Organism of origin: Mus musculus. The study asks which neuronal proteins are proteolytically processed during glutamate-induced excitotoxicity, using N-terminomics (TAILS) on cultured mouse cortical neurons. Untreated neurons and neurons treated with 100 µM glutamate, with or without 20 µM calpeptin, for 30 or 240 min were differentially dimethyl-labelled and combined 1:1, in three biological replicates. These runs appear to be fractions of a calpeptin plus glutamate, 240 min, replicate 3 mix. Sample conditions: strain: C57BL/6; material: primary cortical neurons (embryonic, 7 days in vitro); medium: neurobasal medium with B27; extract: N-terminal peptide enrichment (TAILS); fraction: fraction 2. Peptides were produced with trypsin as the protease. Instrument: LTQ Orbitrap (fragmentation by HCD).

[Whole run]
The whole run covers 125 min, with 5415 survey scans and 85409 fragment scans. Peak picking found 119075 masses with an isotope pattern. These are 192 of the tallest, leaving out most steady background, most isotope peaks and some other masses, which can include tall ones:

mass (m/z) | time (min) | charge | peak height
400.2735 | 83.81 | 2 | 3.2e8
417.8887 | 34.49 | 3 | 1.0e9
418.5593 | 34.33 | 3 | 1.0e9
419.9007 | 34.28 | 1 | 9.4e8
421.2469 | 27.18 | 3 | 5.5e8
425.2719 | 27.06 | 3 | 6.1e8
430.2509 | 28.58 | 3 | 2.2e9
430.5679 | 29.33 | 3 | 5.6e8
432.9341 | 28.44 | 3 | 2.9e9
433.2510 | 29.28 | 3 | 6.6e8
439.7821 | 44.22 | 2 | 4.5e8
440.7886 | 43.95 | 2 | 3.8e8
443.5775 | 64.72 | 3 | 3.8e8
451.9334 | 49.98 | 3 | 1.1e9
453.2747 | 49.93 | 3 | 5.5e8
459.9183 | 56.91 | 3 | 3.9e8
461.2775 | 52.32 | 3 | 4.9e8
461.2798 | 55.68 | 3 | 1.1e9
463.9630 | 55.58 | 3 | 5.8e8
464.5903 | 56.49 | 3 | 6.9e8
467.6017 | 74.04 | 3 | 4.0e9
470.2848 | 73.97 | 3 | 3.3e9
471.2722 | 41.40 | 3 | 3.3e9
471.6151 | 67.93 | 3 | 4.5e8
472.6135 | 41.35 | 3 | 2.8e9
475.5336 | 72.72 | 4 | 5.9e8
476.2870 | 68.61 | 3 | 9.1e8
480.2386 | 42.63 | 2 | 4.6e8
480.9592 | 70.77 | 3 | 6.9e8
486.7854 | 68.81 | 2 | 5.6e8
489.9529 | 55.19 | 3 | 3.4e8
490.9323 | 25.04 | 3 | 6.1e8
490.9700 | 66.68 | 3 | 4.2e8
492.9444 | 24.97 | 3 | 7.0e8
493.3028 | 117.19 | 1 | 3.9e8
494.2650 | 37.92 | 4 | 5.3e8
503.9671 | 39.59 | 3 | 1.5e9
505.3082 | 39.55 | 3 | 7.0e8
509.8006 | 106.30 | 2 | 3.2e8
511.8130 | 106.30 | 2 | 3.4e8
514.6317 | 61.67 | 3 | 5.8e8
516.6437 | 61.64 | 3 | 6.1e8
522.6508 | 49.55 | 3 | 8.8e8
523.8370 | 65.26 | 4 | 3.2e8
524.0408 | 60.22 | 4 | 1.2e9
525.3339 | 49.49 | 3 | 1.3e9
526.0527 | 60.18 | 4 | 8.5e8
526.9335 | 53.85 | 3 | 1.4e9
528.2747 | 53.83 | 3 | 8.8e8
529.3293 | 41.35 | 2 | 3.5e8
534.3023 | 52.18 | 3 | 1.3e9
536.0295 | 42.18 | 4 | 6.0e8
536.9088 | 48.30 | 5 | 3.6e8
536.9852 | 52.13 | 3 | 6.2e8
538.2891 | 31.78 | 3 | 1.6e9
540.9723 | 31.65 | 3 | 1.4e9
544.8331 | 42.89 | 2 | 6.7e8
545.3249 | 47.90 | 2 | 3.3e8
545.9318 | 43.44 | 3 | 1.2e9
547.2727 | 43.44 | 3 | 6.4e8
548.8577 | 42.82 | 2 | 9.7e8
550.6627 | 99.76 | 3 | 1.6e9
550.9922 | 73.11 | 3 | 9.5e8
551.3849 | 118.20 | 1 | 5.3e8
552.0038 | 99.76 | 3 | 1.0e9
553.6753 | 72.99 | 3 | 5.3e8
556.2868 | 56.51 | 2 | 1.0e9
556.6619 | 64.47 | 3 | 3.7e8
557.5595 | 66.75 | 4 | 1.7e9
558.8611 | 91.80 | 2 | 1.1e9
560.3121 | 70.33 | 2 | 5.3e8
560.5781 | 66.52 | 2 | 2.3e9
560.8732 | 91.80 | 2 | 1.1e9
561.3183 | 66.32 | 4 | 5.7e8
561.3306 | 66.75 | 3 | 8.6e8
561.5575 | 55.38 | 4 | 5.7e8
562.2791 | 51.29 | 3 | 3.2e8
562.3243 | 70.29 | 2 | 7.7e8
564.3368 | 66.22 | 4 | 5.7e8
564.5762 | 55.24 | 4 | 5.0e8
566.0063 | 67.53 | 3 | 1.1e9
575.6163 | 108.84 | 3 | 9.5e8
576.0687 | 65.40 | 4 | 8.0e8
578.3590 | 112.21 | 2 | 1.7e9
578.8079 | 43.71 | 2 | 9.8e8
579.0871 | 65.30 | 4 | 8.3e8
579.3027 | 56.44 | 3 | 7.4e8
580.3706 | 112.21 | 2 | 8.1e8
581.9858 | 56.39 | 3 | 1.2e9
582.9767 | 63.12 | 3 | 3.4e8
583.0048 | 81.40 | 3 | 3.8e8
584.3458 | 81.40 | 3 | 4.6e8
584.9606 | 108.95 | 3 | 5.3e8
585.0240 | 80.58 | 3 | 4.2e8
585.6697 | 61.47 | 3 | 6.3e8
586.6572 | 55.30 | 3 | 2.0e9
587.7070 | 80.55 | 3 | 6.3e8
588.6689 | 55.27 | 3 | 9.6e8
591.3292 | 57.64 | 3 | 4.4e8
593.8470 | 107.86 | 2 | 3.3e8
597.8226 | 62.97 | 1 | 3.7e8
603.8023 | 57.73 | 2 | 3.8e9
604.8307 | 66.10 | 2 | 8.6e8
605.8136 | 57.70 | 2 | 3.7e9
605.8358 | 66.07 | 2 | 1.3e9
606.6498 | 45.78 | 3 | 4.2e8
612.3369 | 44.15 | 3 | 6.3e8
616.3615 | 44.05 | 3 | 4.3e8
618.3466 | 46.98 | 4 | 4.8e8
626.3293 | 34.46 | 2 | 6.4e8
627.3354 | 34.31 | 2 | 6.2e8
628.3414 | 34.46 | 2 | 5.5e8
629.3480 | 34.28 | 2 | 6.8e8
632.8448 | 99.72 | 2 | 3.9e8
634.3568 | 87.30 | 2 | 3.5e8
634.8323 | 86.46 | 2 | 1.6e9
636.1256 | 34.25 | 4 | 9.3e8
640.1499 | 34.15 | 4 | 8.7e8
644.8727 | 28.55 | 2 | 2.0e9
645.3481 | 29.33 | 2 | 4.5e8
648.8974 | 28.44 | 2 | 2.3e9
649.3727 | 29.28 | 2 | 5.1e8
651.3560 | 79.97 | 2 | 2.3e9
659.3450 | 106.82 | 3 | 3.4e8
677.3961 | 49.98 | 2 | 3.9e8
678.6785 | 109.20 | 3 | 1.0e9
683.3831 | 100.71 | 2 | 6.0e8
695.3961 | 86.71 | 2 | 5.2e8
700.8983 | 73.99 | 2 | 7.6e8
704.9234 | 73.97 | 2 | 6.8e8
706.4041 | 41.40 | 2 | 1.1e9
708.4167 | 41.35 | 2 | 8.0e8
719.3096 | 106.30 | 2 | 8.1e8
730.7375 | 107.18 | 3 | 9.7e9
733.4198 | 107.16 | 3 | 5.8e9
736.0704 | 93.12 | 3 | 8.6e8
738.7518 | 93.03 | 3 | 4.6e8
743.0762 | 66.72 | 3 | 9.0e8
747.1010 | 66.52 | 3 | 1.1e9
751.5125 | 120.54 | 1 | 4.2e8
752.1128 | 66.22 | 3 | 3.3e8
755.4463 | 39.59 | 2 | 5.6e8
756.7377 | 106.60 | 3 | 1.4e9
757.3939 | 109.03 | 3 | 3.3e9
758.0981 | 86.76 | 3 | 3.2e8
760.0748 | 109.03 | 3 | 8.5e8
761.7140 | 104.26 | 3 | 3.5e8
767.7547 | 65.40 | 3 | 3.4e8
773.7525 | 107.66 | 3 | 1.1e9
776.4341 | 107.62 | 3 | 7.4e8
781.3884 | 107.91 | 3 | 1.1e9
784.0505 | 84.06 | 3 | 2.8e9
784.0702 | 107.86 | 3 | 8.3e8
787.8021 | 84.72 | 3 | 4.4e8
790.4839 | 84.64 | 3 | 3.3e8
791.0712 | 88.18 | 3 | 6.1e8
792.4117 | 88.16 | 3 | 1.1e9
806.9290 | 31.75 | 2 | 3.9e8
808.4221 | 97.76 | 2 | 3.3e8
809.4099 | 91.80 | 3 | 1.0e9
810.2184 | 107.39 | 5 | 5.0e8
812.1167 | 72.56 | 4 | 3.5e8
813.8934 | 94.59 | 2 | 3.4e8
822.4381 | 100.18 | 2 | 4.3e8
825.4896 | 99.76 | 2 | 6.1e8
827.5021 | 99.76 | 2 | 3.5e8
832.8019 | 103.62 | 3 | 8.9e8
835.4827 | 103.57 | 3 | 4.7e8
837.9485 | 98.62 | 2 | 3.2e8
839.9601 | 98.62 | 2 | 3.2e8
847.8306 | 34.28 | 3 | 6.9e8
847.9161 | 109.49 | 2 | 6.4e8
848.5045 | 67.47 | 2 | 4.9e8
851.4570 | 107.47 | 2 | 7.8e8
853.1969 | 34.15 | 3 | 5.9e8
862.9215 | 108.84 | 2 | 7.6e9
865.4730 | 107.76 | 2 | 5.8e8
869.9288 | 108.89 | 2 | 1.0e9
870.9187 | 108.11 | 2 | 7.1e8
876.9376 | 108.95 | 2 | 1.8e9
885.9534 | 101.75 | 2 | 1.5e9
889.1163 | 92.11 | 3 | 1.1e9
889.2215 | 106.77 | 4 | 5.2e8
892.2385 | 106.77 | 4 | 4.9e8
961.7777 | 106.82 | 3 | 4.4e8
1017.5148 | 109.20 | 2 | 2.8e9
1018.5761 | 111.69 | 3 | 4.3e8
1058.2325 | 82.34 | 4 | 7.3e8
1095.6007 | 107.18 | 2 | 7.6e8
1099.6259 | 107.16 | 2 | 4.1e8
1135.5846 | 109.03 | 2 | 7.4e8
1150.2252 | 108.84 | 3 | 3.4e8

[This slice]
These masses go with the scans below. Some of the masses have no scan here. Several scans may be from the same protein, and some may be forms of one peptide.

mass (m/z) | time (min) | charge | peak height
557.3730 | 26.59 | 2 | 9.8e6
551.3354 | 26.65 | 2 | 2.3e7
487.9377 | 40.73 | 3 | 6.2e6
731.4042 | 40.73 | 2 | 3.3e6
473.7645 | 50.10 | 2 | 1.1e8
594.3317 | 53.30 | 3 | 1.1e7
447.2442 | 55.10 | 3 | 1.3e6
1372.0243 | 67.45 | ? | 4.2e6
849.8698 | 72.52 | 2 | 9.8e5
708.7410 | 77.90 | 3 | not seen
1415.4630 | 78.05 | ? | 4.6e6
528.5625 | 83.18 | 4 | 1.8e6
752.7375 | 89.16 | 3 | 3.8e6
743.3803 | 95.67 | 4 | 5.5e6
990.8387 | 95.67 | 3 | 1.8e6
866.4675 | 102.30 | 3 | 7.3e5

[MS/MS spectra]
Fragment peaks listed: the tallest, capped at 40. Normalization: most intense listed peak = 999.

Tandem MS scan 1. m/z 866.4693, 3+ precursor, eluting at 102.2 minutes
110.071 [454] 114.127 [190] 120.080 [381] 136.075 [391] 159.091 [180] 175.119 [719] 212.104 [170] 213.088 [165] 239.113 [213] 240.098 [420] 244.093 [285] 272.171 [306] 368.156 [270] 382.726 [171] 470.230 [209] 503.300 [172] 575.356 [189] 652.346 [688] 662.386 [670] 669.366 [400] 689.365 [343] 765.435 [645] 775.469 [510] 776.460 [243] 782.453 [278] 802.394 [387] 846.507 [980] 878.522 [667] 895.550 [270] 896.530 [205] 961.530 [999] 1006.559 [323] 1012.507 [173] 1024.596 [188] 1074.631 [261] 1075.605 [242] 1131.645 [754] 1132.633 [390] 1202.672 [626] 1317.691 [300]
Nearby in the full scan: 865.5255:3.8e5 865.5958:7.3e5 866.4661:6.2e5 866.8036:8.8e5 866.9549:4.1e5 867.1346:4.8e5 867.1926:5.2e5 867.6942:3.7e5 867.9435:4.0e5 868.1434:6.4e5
Marked peaks: 175.119 y1; 575.356 y5; 662.386 y6; 775.469 y7; 846.507 y8; 961.530 y9; 1074.631 y10; 1131.645 y11; 1202.672 y12; 1317.691 y13; 669.366 b5; 782.453 b6; 895.550 b7; 239.113 b2-H2O; 240.098 b2-NH3; 368.156 b3-NH3; 652.346 b5-NH3; 765.435 b6-NH3; 382.726 b6-H2O^2; 878.522 b7-NH3; 1006.559 b8-NH3; 503.300 b8-H2O^2; 689.365 b11-H2O^2; 244.093 internal-QD
Plausible peptides:
#1 QQQQK[Dimethyl]IIQEQDAGLDALSSIISR [0.85]
#2 another sequence or form [0.15]

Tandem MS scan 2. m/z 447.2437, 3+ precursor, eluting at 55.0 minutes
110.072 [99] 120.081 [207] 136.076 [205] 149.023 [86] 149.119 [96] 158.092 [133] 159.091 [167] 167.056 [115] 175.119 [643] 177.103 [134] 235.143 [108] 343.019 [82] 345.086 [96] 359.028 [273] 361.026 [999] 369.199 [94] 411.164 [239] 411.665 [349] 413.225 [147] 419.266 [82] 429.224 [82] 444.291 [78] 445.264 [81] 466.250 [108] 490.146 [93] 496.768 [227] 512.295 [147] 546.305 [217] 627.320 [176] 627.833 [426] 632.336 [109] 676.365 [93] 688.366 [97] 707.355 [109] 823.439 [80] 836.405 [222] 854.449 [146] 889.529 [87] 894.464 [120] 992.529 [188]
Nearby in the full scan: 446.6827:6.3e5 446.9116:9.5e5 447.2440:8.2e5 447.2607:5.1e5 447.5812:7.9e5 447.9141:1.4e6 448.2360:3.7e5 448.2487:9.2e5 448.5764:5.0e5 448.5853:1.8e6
Marked peaks: 175.119 y1; 707.355 y5; 836.405 y6; 992.529 y7; 496.768 y7^2; 546.305 y8^2; 627.833 y9^2; 158.092 y1-NH3; 419.266 internal-YVK[Dimethyl]; 120.081 imm(F); 136.076 imm(Y); 159.091 imm(W)
Plausible peptides:
#1 [Dimethyl]-GYVK[Dimethyl]EQFAWR [0.90]

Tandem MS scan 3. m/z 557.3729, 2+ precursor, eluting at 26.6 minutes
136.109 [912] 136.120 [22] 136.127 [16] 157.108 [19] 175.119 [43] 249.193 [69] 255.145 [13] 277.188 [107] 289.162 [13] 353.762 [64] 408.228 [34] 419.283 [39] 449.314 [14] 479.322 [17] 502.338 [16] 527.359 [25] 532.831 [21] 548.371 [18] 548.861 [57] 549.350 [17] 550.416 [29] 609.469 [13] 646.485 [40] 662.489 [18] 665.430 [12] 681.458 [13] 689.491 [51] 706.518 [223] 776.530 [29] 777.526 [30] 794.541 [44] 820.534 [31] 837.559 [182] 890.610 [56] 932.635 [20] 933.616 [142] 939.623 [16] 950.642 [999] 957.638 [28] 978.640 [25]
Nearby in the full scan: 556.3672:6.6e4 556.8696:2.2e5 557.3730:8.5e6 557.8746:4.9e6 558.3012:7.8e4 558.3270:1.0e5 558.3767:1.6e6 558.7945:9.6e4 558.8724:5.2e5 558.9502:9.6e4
Marked peaks: 175.119 y1; 289.162 y2; 449.314 y3; 609.469 y4; 706.518 y5; 353.762 y5^2; 837.559 y6; 419.283 y6^2; 950.642 y7; 277.188 b2; 408.228 b3; 665.430 b5; 939.623 b7; 157.108 y1-H2O; 689.491 y5-NH3; 820.534 y6-NH3; 933.616 y7-NH3; 136.109 a1; 249.193 a2; 548.371 precursor-H2O^2; 548.861 precursor-NH3^2; 502.338 internal-LMPK[Dimethyl:2H(4)]
Plausible peptides:
#1 [Dimethyl:2H(4)]-MLMPK[Dimethyl:2H(4)]K[Dimethyl:2H(4)]NR [0.90]

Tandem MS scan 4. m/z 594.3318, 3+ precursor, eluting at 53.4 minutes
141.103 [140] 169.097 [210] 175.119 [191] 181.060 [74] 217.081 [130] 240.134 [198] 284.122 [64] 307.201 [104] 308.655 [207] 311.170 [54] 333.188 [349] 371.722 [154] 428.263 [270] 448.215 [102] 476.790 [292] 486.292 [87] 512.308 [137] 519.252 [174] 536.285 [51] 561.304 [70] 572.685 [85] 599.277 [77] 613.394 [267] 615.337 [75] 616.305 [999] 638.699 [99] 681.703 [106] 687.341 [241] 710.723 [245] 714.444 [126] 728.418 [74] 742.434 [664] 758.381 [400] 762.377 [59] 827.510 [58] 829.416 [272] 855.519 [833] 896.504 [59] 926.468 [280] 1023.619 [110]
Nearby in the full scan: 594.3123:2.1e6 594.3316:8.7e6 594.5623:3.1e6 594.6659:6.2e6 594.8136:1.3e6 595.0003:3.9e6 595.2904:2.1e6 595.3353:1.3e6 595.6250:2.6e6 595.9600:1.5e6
Marked peaks: 175.119 y1; 333.188 y3; 448.215 y4; 519.252 y5; 616.305 y6; 308.655 y6^2; 687.341 y7; 758.381 y8; 829.416 y9; 926.468 y10; 613.394 b5; 307.201 b5^2; 742.434 b6; 371.722 b6^2; 855.519 b7; 428.263 b7^2; 476.790 b8^2; 512.308 b9^2; 599.277 y6-NH3; 714.444 a6; 141.103 internal-PA-CO; 169.097 internal-PA; 217.081 internal-TD; 240.134 internal-PAA; 284.122 internal-PAD; 311.170 internal-PAAA; 486.292 internal-IK[Dimethyl]TD
Plausible peptides:
#1 [Dimethyl]-VIK[Dimethyl]TDELPAAAPADSAR [0.90]

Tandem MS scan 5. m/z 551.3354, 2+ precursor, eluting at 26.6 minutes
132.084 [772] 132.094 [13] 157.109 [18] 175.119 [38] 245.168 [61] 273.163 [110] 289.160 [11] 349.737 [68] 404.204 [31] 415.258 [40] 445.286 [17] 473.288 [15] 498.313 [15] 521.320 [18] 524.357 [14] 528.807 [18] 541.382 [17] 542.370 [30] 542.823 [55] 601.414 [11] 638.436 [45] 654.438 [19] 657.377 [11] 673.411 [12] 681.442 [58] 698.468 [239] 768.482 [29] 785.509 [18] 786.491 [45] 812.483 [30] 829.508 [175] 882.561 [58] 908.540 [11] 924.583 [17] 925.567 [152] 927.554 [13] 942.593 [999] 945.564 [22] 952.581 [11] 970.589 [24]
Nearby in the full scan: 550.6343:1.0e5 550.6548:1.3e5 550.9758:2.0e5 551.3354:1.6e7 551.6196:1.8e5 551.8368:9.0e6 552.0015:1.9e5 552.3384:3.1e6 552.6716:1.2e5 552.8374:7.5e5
Relative to scan 3, the neutral mass is about 12.07 Da lighter. Shared peaks include scan 3's y1 and y2. Moved by the same mass: that scan's b7 to 927.554.
Marked peaks: 175.119 y1; 289.160 y2; 445.286 y3; 601.414 y4; 698.468 y5; 349.737 y5^2; 829.508 y6; 415.258 y6^2; 942.593 y7; 273.163 b2; 404.204 b3; 657.377 b5; 927.554 b7; 157.109 y1-H2O; 681.442 y5-NH3; 812.483 y6-NH3; 925.567 y7-NH3; 132.084 a1; 245.168 a2; 542.823 precursor-NH3^2; 498.313 internal-LMPK[Dimethyl]; 524.357 internal-PK[Dimethyl]K[Dimethyl]N
Plausible peptides:
#1 [Dimethyl]-MLMPK[Dimethyl]K[Dimethyl]NR [0.90]

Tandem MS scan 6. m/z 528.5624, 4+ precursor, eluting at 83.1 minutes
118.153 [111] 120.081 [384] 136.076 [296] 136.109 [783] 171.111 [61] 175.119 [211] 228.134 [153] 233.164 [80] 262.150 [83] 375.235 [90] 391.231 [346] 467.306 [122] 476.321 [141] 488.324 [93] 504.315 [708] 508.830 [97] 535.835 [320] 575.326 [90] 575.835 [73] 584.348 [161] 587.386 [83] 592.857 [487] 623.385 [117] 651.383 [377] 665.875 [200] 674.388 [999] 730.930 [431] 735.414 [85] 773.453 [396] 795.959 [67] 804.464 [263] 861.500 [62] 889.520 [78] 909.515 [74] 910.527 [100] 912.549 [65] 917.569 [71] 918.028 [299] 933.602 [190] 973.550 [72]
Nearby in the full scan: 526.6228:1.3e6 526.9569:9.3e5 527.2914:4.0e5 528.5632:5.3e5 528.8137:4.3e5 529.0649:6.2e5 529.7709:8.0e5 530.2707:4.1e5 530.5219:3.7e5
Marked peaks: 175.119 y1; 262.150 y2; 375.235 y3; 488.324 y4; 587.386 y5; 773.453 y7; 933.602 y8; 467.306 y8^2; 535.835 y9^2; 592.857 y10^2; 674.388 y11^2; 730.930 y12^2; 804.464 y13^2; 889.520 y15^2; 918.028 y16^2; 391.231 b4; 504.315 b5; 651.383 b6; 584.348 y10-NH3^2; 665.875 y11-NH3^2; 909.515 b8-H2O; 136.109 a1; 476.321 a5; 623.385 a6; 171.111 internal-IG; 228.134 internal-IGG; 575.326 internal-YNHK[Dimethyl:2H(4)]; 120.081 imm(F); 136.076 imm(Y)
Plausible peptides:
#1 [Dimethyl:2H(4)]-MIGGLFIYNHK[Dimethyl:2H(4)]GEVLISR [0.90]

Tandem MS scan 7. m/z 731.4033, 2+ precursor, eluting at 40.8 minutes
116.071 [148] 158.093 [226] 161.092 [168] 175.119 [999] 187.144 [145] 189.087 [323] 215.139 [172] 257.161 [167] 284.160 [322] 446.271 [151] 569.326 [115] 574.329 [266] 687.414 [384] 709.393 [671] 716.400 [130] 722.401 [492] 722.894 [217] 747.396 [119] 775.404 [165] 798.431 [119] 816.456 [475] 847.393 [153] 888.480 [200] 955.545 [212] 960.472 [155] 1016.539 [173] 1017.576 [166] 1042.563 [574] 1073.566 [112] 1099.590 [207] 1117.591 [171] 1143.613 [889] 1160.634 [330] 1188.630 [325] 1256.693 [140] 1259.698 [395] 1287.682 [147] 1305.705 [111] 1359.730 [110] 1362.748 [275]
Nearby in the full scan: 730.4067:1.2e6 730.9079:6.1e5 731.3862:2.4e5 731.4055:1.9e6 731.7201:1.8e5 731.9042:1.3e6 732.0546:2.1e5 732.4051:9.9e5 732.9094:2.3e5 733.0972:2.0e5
Marked peaks: 175.119 y1; 446.271 y4; 574.329 y5; 687.414 y6; 816.456 y7; 1160.634 y10; 189.087 b2; 775.404 b7; 888.480 b8; 1016.539 b9; 1117.591 b10; 1188.630 b11; 1287.682 b12; 158.093 y1-NH3; 257.161 y2-NH3; 1042.563 y9-NH3; 1143.613 y10-NH3; 1256.693 y11-NH3; 284.160 b3-H2O; 161.092 a2; 747.396 a7; 1259.698 a12; 722.401 precursor-H2O^2; 722.894 precursor-NH3^2; 187.144 internal-TI-CO; 215.139 internal-TI
Plausible peptides:
#1 STITSREIQTAVR [0.99]

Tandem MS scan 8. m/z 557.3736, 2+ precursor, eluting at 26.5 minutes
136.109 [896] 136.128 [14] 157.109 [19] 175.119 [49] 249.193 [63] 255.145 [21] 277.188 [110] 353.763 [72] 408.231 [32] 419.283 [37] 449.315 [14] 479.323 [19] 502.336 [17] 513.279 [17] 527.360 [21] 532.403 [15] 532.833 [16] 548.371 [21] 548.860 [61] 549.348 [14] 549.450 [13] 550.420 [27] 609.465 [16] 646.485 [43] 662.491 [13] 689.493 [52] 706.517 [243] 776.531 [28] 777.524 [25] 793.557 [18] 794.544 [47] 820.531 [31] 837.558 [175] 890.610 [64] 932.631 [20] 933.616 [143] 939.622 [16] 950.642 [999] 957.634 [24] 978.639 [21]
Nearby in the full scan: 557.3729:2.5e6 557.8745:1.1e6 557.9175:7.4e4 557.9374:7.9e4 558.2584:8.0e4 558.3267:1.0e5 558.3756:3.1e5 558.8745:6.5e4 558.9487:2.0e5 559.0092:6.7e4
The same precursor as scan 3 and at about the same time. Shared peaks include that scan's y1, y3, y4, y5, y5^2, y6, y6^2 and y7.
Marked peaks: 175.119 y1; 449.315 y3; 609.465 y4; 706.517 y5; 353.763 y5^2; 837.558 y6; 419.283 y6^2; 950.642 y7; 277.188 b2; 408.231 b3; 939.622 b7; 157.109 y1-H2O; 689.493 y5-NH3; 820.531 y6-NH3; 933.616 y7-NH3; 136.109 a1; 249.193 a2; 548.371 precursor-H2O^2; 548.860 precursor-NH3^2; 502.336 internal-LMPK[Dimethyl:2H(4)]; 532.403 internal-PK[Dimethyl:2H(4)]K[Dimethyl:2H(4)]N
Plausible peptides:
#1 [Dimethyl:2H(4)]-MLMPK[Dimethyl:2H(4)]K[Dimethyl:2H(4)]NR [0.90]

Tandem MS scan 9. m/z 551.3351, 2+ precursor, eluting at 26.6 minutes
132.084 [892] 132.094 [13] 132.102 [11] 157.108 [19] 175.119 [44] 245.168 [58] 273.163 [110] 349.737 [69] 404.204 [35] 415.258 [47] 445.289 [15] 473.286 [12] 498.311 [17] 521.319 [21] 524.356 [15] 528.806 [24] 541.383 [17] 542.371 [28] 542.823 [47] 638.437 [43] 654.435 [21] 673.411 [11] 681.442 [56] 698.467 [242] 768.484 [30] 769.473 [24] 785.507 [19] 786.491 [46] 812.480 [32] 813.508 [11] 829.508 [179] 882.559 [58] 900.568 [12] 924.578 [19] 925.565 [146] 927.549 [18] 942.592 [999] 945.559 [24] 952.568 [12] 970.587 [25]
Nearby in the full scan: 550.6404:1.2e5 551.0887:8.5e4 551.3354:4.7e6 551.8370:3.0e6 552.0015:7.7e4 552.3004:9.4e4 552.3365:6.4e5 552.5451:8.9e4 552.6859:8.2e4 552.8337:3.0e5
Same precursor as scan 5 and at about the same time. The peaks in common include that scan's b7, y1, y3, y5, y5^2, y6, y6^2 and y7.
Marked peaks: 175.119 y1; 445.289 y3; 698.467 y5; 349.737 y5^2; 829.508 y6; 415.258 y6^2; 942.592 y7; 273.163 b2; 404.204 b3; 813.508 b6; 927.549 b7; 157.108 y1-H2O; 681.442 y5-NH3; 812.480 y6-NH3; 925.565 y7-NH3; 132.084 a1; 245.168 a2; 542.823 precursor-NH3^2; 498.311 internal-LMPK[Dimethyl]; 524.356 internal-PK[Dimethyl]K[Dimethyl]N
Plausible peptides:
#1 [Dimethyl]-MLMPK[Dimethyl]K[Dimethyl]NR [0.90]

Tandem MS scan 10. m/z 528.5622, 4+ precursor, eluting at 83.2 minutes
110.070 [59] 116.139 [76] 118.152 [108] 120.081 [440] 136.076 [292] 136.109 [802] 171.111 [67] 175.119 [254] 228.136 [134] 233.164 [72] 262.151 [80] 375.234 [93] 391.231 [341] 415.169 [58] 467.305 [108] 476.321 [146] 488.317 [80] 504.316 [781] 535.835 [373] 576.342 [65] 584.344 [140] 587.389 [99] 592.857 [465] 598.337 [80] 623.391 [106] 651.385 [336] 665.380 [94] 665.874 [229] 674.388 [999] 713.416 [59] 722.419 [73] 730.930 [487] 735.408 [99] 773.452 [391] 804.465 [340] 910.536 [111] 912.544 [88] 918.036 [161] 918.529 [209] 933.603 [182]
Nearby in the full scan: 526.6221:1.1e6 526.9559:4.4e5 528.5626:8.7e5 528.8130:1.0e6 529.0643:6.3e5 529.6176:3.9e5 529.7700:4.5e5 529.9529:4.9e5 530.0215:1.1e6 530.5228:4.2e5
The same precursor as scan 6 and at about the same time. The peaks in common include scan 6's y8, y8^2, y9^2, y10^2, y11^2, y12^2, y13^2 and y16^2.
Marked peaks: 175.119 y1; 262.151 y2; 375.234 y3; 488.317 y4; 587.389 y5; 773.452 y7; 933.603 y8; 467.305 y8^2; 535.835 y9^2; 592.857 y10^2; 674.388 y11^2; 730.930 y12^2; 804.465 y13^2; 918.036 y16^2; 391.231 b4; 504.316 b5; 651.385 b6; 584.344 y10-NH3^2; 665.380 y11-H2O^2; 665.874 y11-NH3^2; 722.419 y12-NH3^2; 136.109 a1; 476.321 a5; 623.391 a6; 171.111 internal-IG; 228.136 internal-IGG; 110.070 imm(H); 120.081 imm(F); 136.076 imm(Y); 918.529 y16^2+i
Plausible peptides:
#1 [Dimethyl:2H(4)]-MIGGLFIYNHK[Dimethyl:2H(4)]GEVLISR [0.90]

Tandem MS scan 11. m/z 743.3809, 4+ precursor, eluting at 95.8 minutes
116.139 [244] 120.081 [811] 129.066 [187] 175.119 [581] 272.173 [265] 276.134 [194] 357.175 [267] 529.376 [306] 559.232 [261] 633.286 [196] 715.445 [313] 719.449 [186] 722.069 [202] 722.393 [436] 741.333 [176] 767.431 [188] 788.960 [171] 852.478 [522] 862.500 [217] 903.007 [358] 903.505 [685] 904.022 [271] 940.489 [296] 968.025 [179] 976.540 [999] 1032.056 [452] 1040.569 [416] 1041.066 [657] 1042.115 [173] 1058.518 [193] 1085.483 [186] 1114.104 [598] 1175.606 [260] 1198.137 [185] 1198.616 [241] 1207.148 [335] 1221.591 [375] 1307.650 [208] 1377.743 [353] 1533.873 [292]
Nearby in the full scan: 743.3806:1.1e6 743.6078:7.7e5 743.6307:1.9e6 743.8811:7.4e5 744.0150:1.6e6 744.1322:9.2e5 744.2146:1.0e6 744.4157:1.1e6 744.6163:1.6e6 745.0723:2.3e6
Marked peaks: 175.119 y1; 1058.518 y9; 1221.591 y10; 1377.743 y11; 1533.873 y12; 767.431 y12^2; 852.478 y14^2; 903.007 y15^2; 976.540 y16^2; 1040.569 y17^2; 1114.104 y18^2; 1307.650 y22^2; 357.175 b4; 559.232 b6; 968.025 y16-NH3^2; 1032.056 y17-NH3^2; 1198.137 y20-NH3^2; 129.066 internal-GA; 276.134 internal-QF; 120.081 imm(F); 903.505 y15^2+i; 1041.066 y17^2+i
Plausible peptides:
#1 [Dimethyl]-AGAESDGQFQFTGIK[Dimethyl]K[Dimethyl]YFNSYTLTGR [0.40]
#2 another sequence or form [0.60]

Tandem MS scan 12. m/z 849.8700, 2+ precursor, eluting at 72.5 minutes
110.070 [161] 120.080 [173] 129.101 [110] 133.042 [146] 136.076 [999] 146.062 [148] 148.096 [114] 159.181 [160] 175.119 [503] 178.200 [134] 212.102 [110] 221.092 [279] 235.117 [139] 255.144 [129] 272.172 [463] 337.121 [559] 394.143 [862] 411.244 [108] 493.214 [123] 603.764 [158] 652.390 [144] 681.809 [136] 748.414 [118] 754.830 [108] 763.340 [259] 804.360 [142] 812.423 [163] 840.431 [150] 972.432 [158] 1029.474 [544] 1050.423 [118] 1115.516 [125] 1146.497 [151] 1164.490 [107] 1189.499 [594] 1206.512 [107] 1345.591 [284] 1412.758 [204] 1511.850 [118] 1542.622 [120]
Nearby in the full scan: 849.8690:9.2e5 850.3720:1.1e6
Marked peaks: 175.119 y1; 272.172 y2; 1206.512 y10; 603.764 y10^2; 681.809 y12^2; 763.340 y13^2; 337.121 b2; 394.143 b3; 493.214 b4; 255.144 y2-NH3; 411.244 y3-NH3; 652.390 y6-NH3; 812.423 y7-NH3; 972.432 y8-NH3; 1029.474 y9-NH3; 1189.499 y10-NH3; 1345.591 y12-NH3; 754.830 y13-NH3^2; 146.062 a1; 221.092 internal-YG; 133.042 imm(C(cam)); 136.076 imm(Y)
Plausible peptides:
#1 [Acetyl]-MYGVC[Carbamidomethyl]GC[Carbamidomethyl]C[Carbamidomethyl]GALRPR [0.90]

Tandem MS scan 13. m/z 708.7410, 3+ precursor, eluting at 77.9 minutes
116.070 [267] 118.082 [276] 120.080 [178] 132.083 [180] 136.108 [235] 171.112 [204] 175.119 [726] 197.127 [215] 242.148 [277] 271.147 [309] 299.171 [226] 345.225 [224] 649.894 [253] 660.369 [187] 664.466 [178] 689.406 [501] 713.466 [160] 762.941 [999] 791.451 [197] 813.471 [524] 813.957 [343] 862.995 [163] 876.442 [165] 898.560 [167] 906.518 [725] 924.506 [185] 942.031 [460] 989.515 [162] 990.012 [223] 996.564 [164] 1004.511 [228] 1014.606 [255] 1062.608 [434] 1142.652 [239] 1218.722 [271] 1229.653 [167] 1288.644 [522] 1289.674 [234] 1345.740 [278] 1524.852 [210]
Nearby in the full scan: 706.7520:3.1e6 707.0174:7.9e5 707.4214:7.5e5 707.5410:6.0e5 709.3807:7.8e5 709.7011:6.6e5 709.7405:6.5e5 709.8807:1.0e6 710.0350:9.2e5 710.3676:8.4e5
Marked peaks: 175.119 y1; 713.466 y6; 1014.606 y9; 1142.652 y10; 649.894 y11^2; 762.941 y13^2; 813.471 y14^2; 862.995 y15^2; 906.518 y16^2; 942.031 y17^2; 242.148 b3; 1524.852 b15; 1062.608 precursor^2; 171.112 internal-AV
Plausible peptides:
#1 AAVASVTPEK[Dimethyl]QATELALLQR [0.90]

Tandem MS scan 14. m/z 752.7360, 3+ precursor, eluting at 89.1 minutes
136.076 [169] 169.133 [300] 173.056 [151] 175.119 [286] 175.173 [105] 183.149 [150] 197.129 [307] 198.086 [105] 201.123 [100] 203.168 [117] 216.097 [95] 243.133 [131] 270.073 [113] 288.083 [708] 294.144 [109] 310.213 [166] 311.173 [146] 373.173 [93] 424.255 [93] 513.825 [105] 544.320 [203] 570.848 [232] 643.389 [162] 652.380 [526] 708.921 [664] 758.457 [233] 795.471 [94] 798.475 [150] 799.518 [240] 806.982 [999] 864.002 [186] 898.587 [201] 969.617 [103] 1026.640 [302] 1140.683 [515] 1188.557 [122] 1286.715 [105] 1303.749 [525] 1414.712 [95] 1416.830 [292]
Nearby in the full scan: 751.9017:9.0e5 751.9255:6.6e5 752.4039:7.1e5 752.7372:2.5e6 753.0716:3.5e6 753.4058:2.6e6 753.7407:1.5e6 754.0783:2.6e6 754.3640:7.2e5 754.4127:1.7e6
Marked peaks: 175.119 y1; 544.320 y5; 643.389 y6; 799.518 y7; 898.587 y8; 969.617 y9; 1026.640 y10; 513.825 y10^2; 1140.683 y11; 570.848 y11^2; 1303.749 y12; 652.380 y12^2; 1416.830 y13; 708.921 y13^2; 758.457 y14^2; 806.982 y15^2; 864.002 y16^2; 173.056 b2; 288.083 b3; 1286.715 y12-NH3; 798.475 y15-NH3^2; 270.073 b3-H2O; 169.133 internal-PV-CO; 197.129 internal-PV; 243.133 internal-LE; 310.213 internal-PVL; 311.173 internal-NPV; 424.255 internal-NPVL; 136.076 imm(Y)
Plausible peptides:
#1 DGDLENPVLYNGAVK[Dimethyl]VGAIQR [0.90]

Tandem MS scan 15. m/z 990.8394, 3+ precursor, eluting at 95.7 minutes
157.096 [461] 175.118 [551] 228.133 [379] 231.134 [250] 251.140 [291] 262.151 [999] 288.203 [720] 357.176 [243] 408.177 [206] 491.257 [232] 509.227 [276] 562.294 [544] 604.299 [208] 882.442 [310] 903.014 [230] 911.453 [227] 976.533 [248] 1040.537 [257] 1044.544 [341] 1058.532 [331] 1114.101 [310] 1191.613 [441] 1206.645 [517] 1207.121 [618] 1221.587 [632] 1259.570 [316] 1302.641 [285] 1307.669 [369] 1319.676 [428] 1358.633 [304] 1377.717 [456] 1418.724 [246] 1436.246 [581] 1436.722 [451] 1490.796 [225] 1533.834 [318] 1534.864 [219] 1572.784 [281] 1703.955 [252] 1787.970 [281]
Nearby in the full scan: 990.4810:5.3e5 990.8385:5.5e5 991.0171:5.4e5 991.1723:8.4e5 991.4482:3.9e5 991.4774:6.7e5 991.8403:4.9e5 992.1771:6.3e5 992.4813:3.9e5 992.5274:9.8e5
Marked peaks: 175.118 y1; 911.453 y8; 1058.532 y9; 1221.587 y10; 1377.717 y11; 1533.834 y12; 1703.955 y14; 903.014 y15^2; 976.533 y16^2; 1114.101 y18^2; 1206.645 y20^2; 1307.669 y22^2; 1436.246 y25^2; 157.096 b2; 228.133 b3; 357.176 b4; 1319.676 b23^2; 1040.537 y9-H2O; 1787.970 y15-NH3
Plausible peptides:
#1 [Dimethyl]-AGAESDGQFQFTGIK[Dimethyl]K[Dimethyl]YFNSYTLTGR [0.90]

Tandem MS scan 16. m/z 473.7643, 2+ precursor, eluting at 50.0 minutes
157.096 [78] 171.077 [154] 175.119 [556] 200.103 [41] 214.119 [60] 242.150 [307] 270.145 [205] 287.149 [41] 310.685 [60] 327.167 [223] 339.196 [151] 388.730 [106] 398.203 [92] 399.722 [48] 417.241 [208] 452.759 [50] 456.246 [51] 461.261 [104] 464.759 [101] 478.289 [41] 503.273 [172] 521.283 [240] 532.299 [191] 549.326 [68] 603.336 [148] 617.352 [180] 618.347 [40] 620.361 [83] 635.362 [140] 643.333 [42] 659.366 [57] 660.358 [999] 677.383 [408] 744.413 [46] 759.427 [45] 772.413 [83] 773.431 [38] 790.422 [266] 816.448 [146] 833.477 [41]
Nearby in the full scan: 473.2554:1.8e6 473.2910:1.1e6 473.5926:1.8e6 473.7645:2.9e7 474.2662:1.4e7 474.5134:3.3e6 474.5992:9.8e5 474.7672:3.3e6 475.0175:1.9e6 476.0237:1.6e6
Marked peaks: 175.119 y1; 478.289 y3; 549.326 y4; 620.361 y5; 310.685 y5^2; 677.383 y6; 339.196 y6^2; 388.730 y7^2; 833.477 y8; 417.241 y8^2; 171.077 b2; 270.145 b3; 327.167 b4; 398.203 b5; 772.413 b8; 461.261 y3-NH3; 532.299 y4-NH3; 603.336 y5-NH3; 660.358 y6-NH3; 759.427 y7-NH3; 816.448 y8-NH3; 242.150 a3; 744.413 a8; 464.759 precursor-H2O^2; 157.096 internal-GV; 200.103 internal-GAA; 214.119 internal-GVG
Plausible peptides:
#1 [Acetyl]-AGVGAAFRR [0.99]

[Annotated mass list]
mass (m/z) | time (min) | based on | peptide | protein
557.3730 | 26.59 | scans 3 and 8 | [Dimethyl:2H(4)]-MLMPK[Dimethyl:2H(4)]K[Dimethyl:2H(4)]NR | Small ribosomal subunit protein eS10 (A0A3B2W864)
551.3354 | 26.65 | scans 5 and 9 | [Dimethyl]-MLMPK[Dimethyl]K[Dimethyl]NR | Small ribosomal subunit protein eS10 (A0A3B2W864)
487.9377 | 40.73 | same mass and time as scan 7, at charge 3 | STITSREIQTAVR | H2bc4 (or a close relative)
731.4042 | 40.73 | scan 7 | STITSREIQTAVR | H2bc4 (or a close relative)
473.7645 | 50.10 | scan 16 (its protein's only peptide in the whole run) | [Acetyl]-AGVGAAFRR | Tmem256 (rests on one peptide)
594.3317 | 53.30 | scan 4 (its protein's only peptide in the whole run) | [Dimethyl]-VIK[Dimethyl]TDELPAAAPADSAR | Cluh (rests on one peptide)
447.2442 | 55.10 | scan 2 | [Dimethyl]-GYVK[Dimethyl]EQFAWR | Small ribosomal subunit protein eS10 (A0A3B2W864)
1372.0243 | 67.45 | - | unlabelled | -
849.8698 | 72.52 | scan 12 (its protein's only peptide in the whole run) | [Acetyl]-MYGVC[Carbamidomethyl]GC[Carbamidomethyl]C[Carbamidomethyl]GALRPR | Efr3b (rests on one peptide)
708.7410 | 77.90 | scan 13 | AAVASVTPEK[Dimethyl]QATELALLQR | Arhgef2
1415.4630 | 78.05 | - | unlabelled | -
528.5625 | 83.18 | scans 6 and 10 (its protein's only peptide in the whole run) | [Dimethyl:2H(4)]-MIGGLFIYNHK[Dimethyl:2H(4)]GEVLISR | Ap2m1 (rests on one peptide)
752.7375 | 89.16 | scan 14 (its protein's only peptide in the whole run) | DGDLENPVLYNGAVK[Dimethyl]VGAIQR | Erp29 (rests on one peptide)
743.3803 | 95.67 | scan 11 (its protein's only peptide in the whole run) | [Dimethyl]-AGAESDGQFQFTGIK[Dimethyl]K[Dimethyl]YFNSYTLTGR (only a guess) | Atp5mk, if the peptide is right (rests on one peptide)
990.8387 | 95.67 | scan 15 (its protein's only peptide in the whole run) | [Dimethyl]-AGAESDGQFQFTGIK[Dimethyl]K[Dimethyl]YFNSYTLTGR | Atp5mk (rests on one peptide)
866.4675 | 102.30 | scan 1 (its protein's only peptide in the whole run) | QQQQK[Dimethyl]IIQEQDAGLDALSSIISR | Stx8 (rests on one peptide)

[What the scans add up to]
- Scans 2, 3, 5, 8 and 9: 2 peptides of Small ribosomal subunit protein eS10 (Gm49804, A0A3B2W864). These scans cover residues 1-8 and 56-65 of its 287 residues.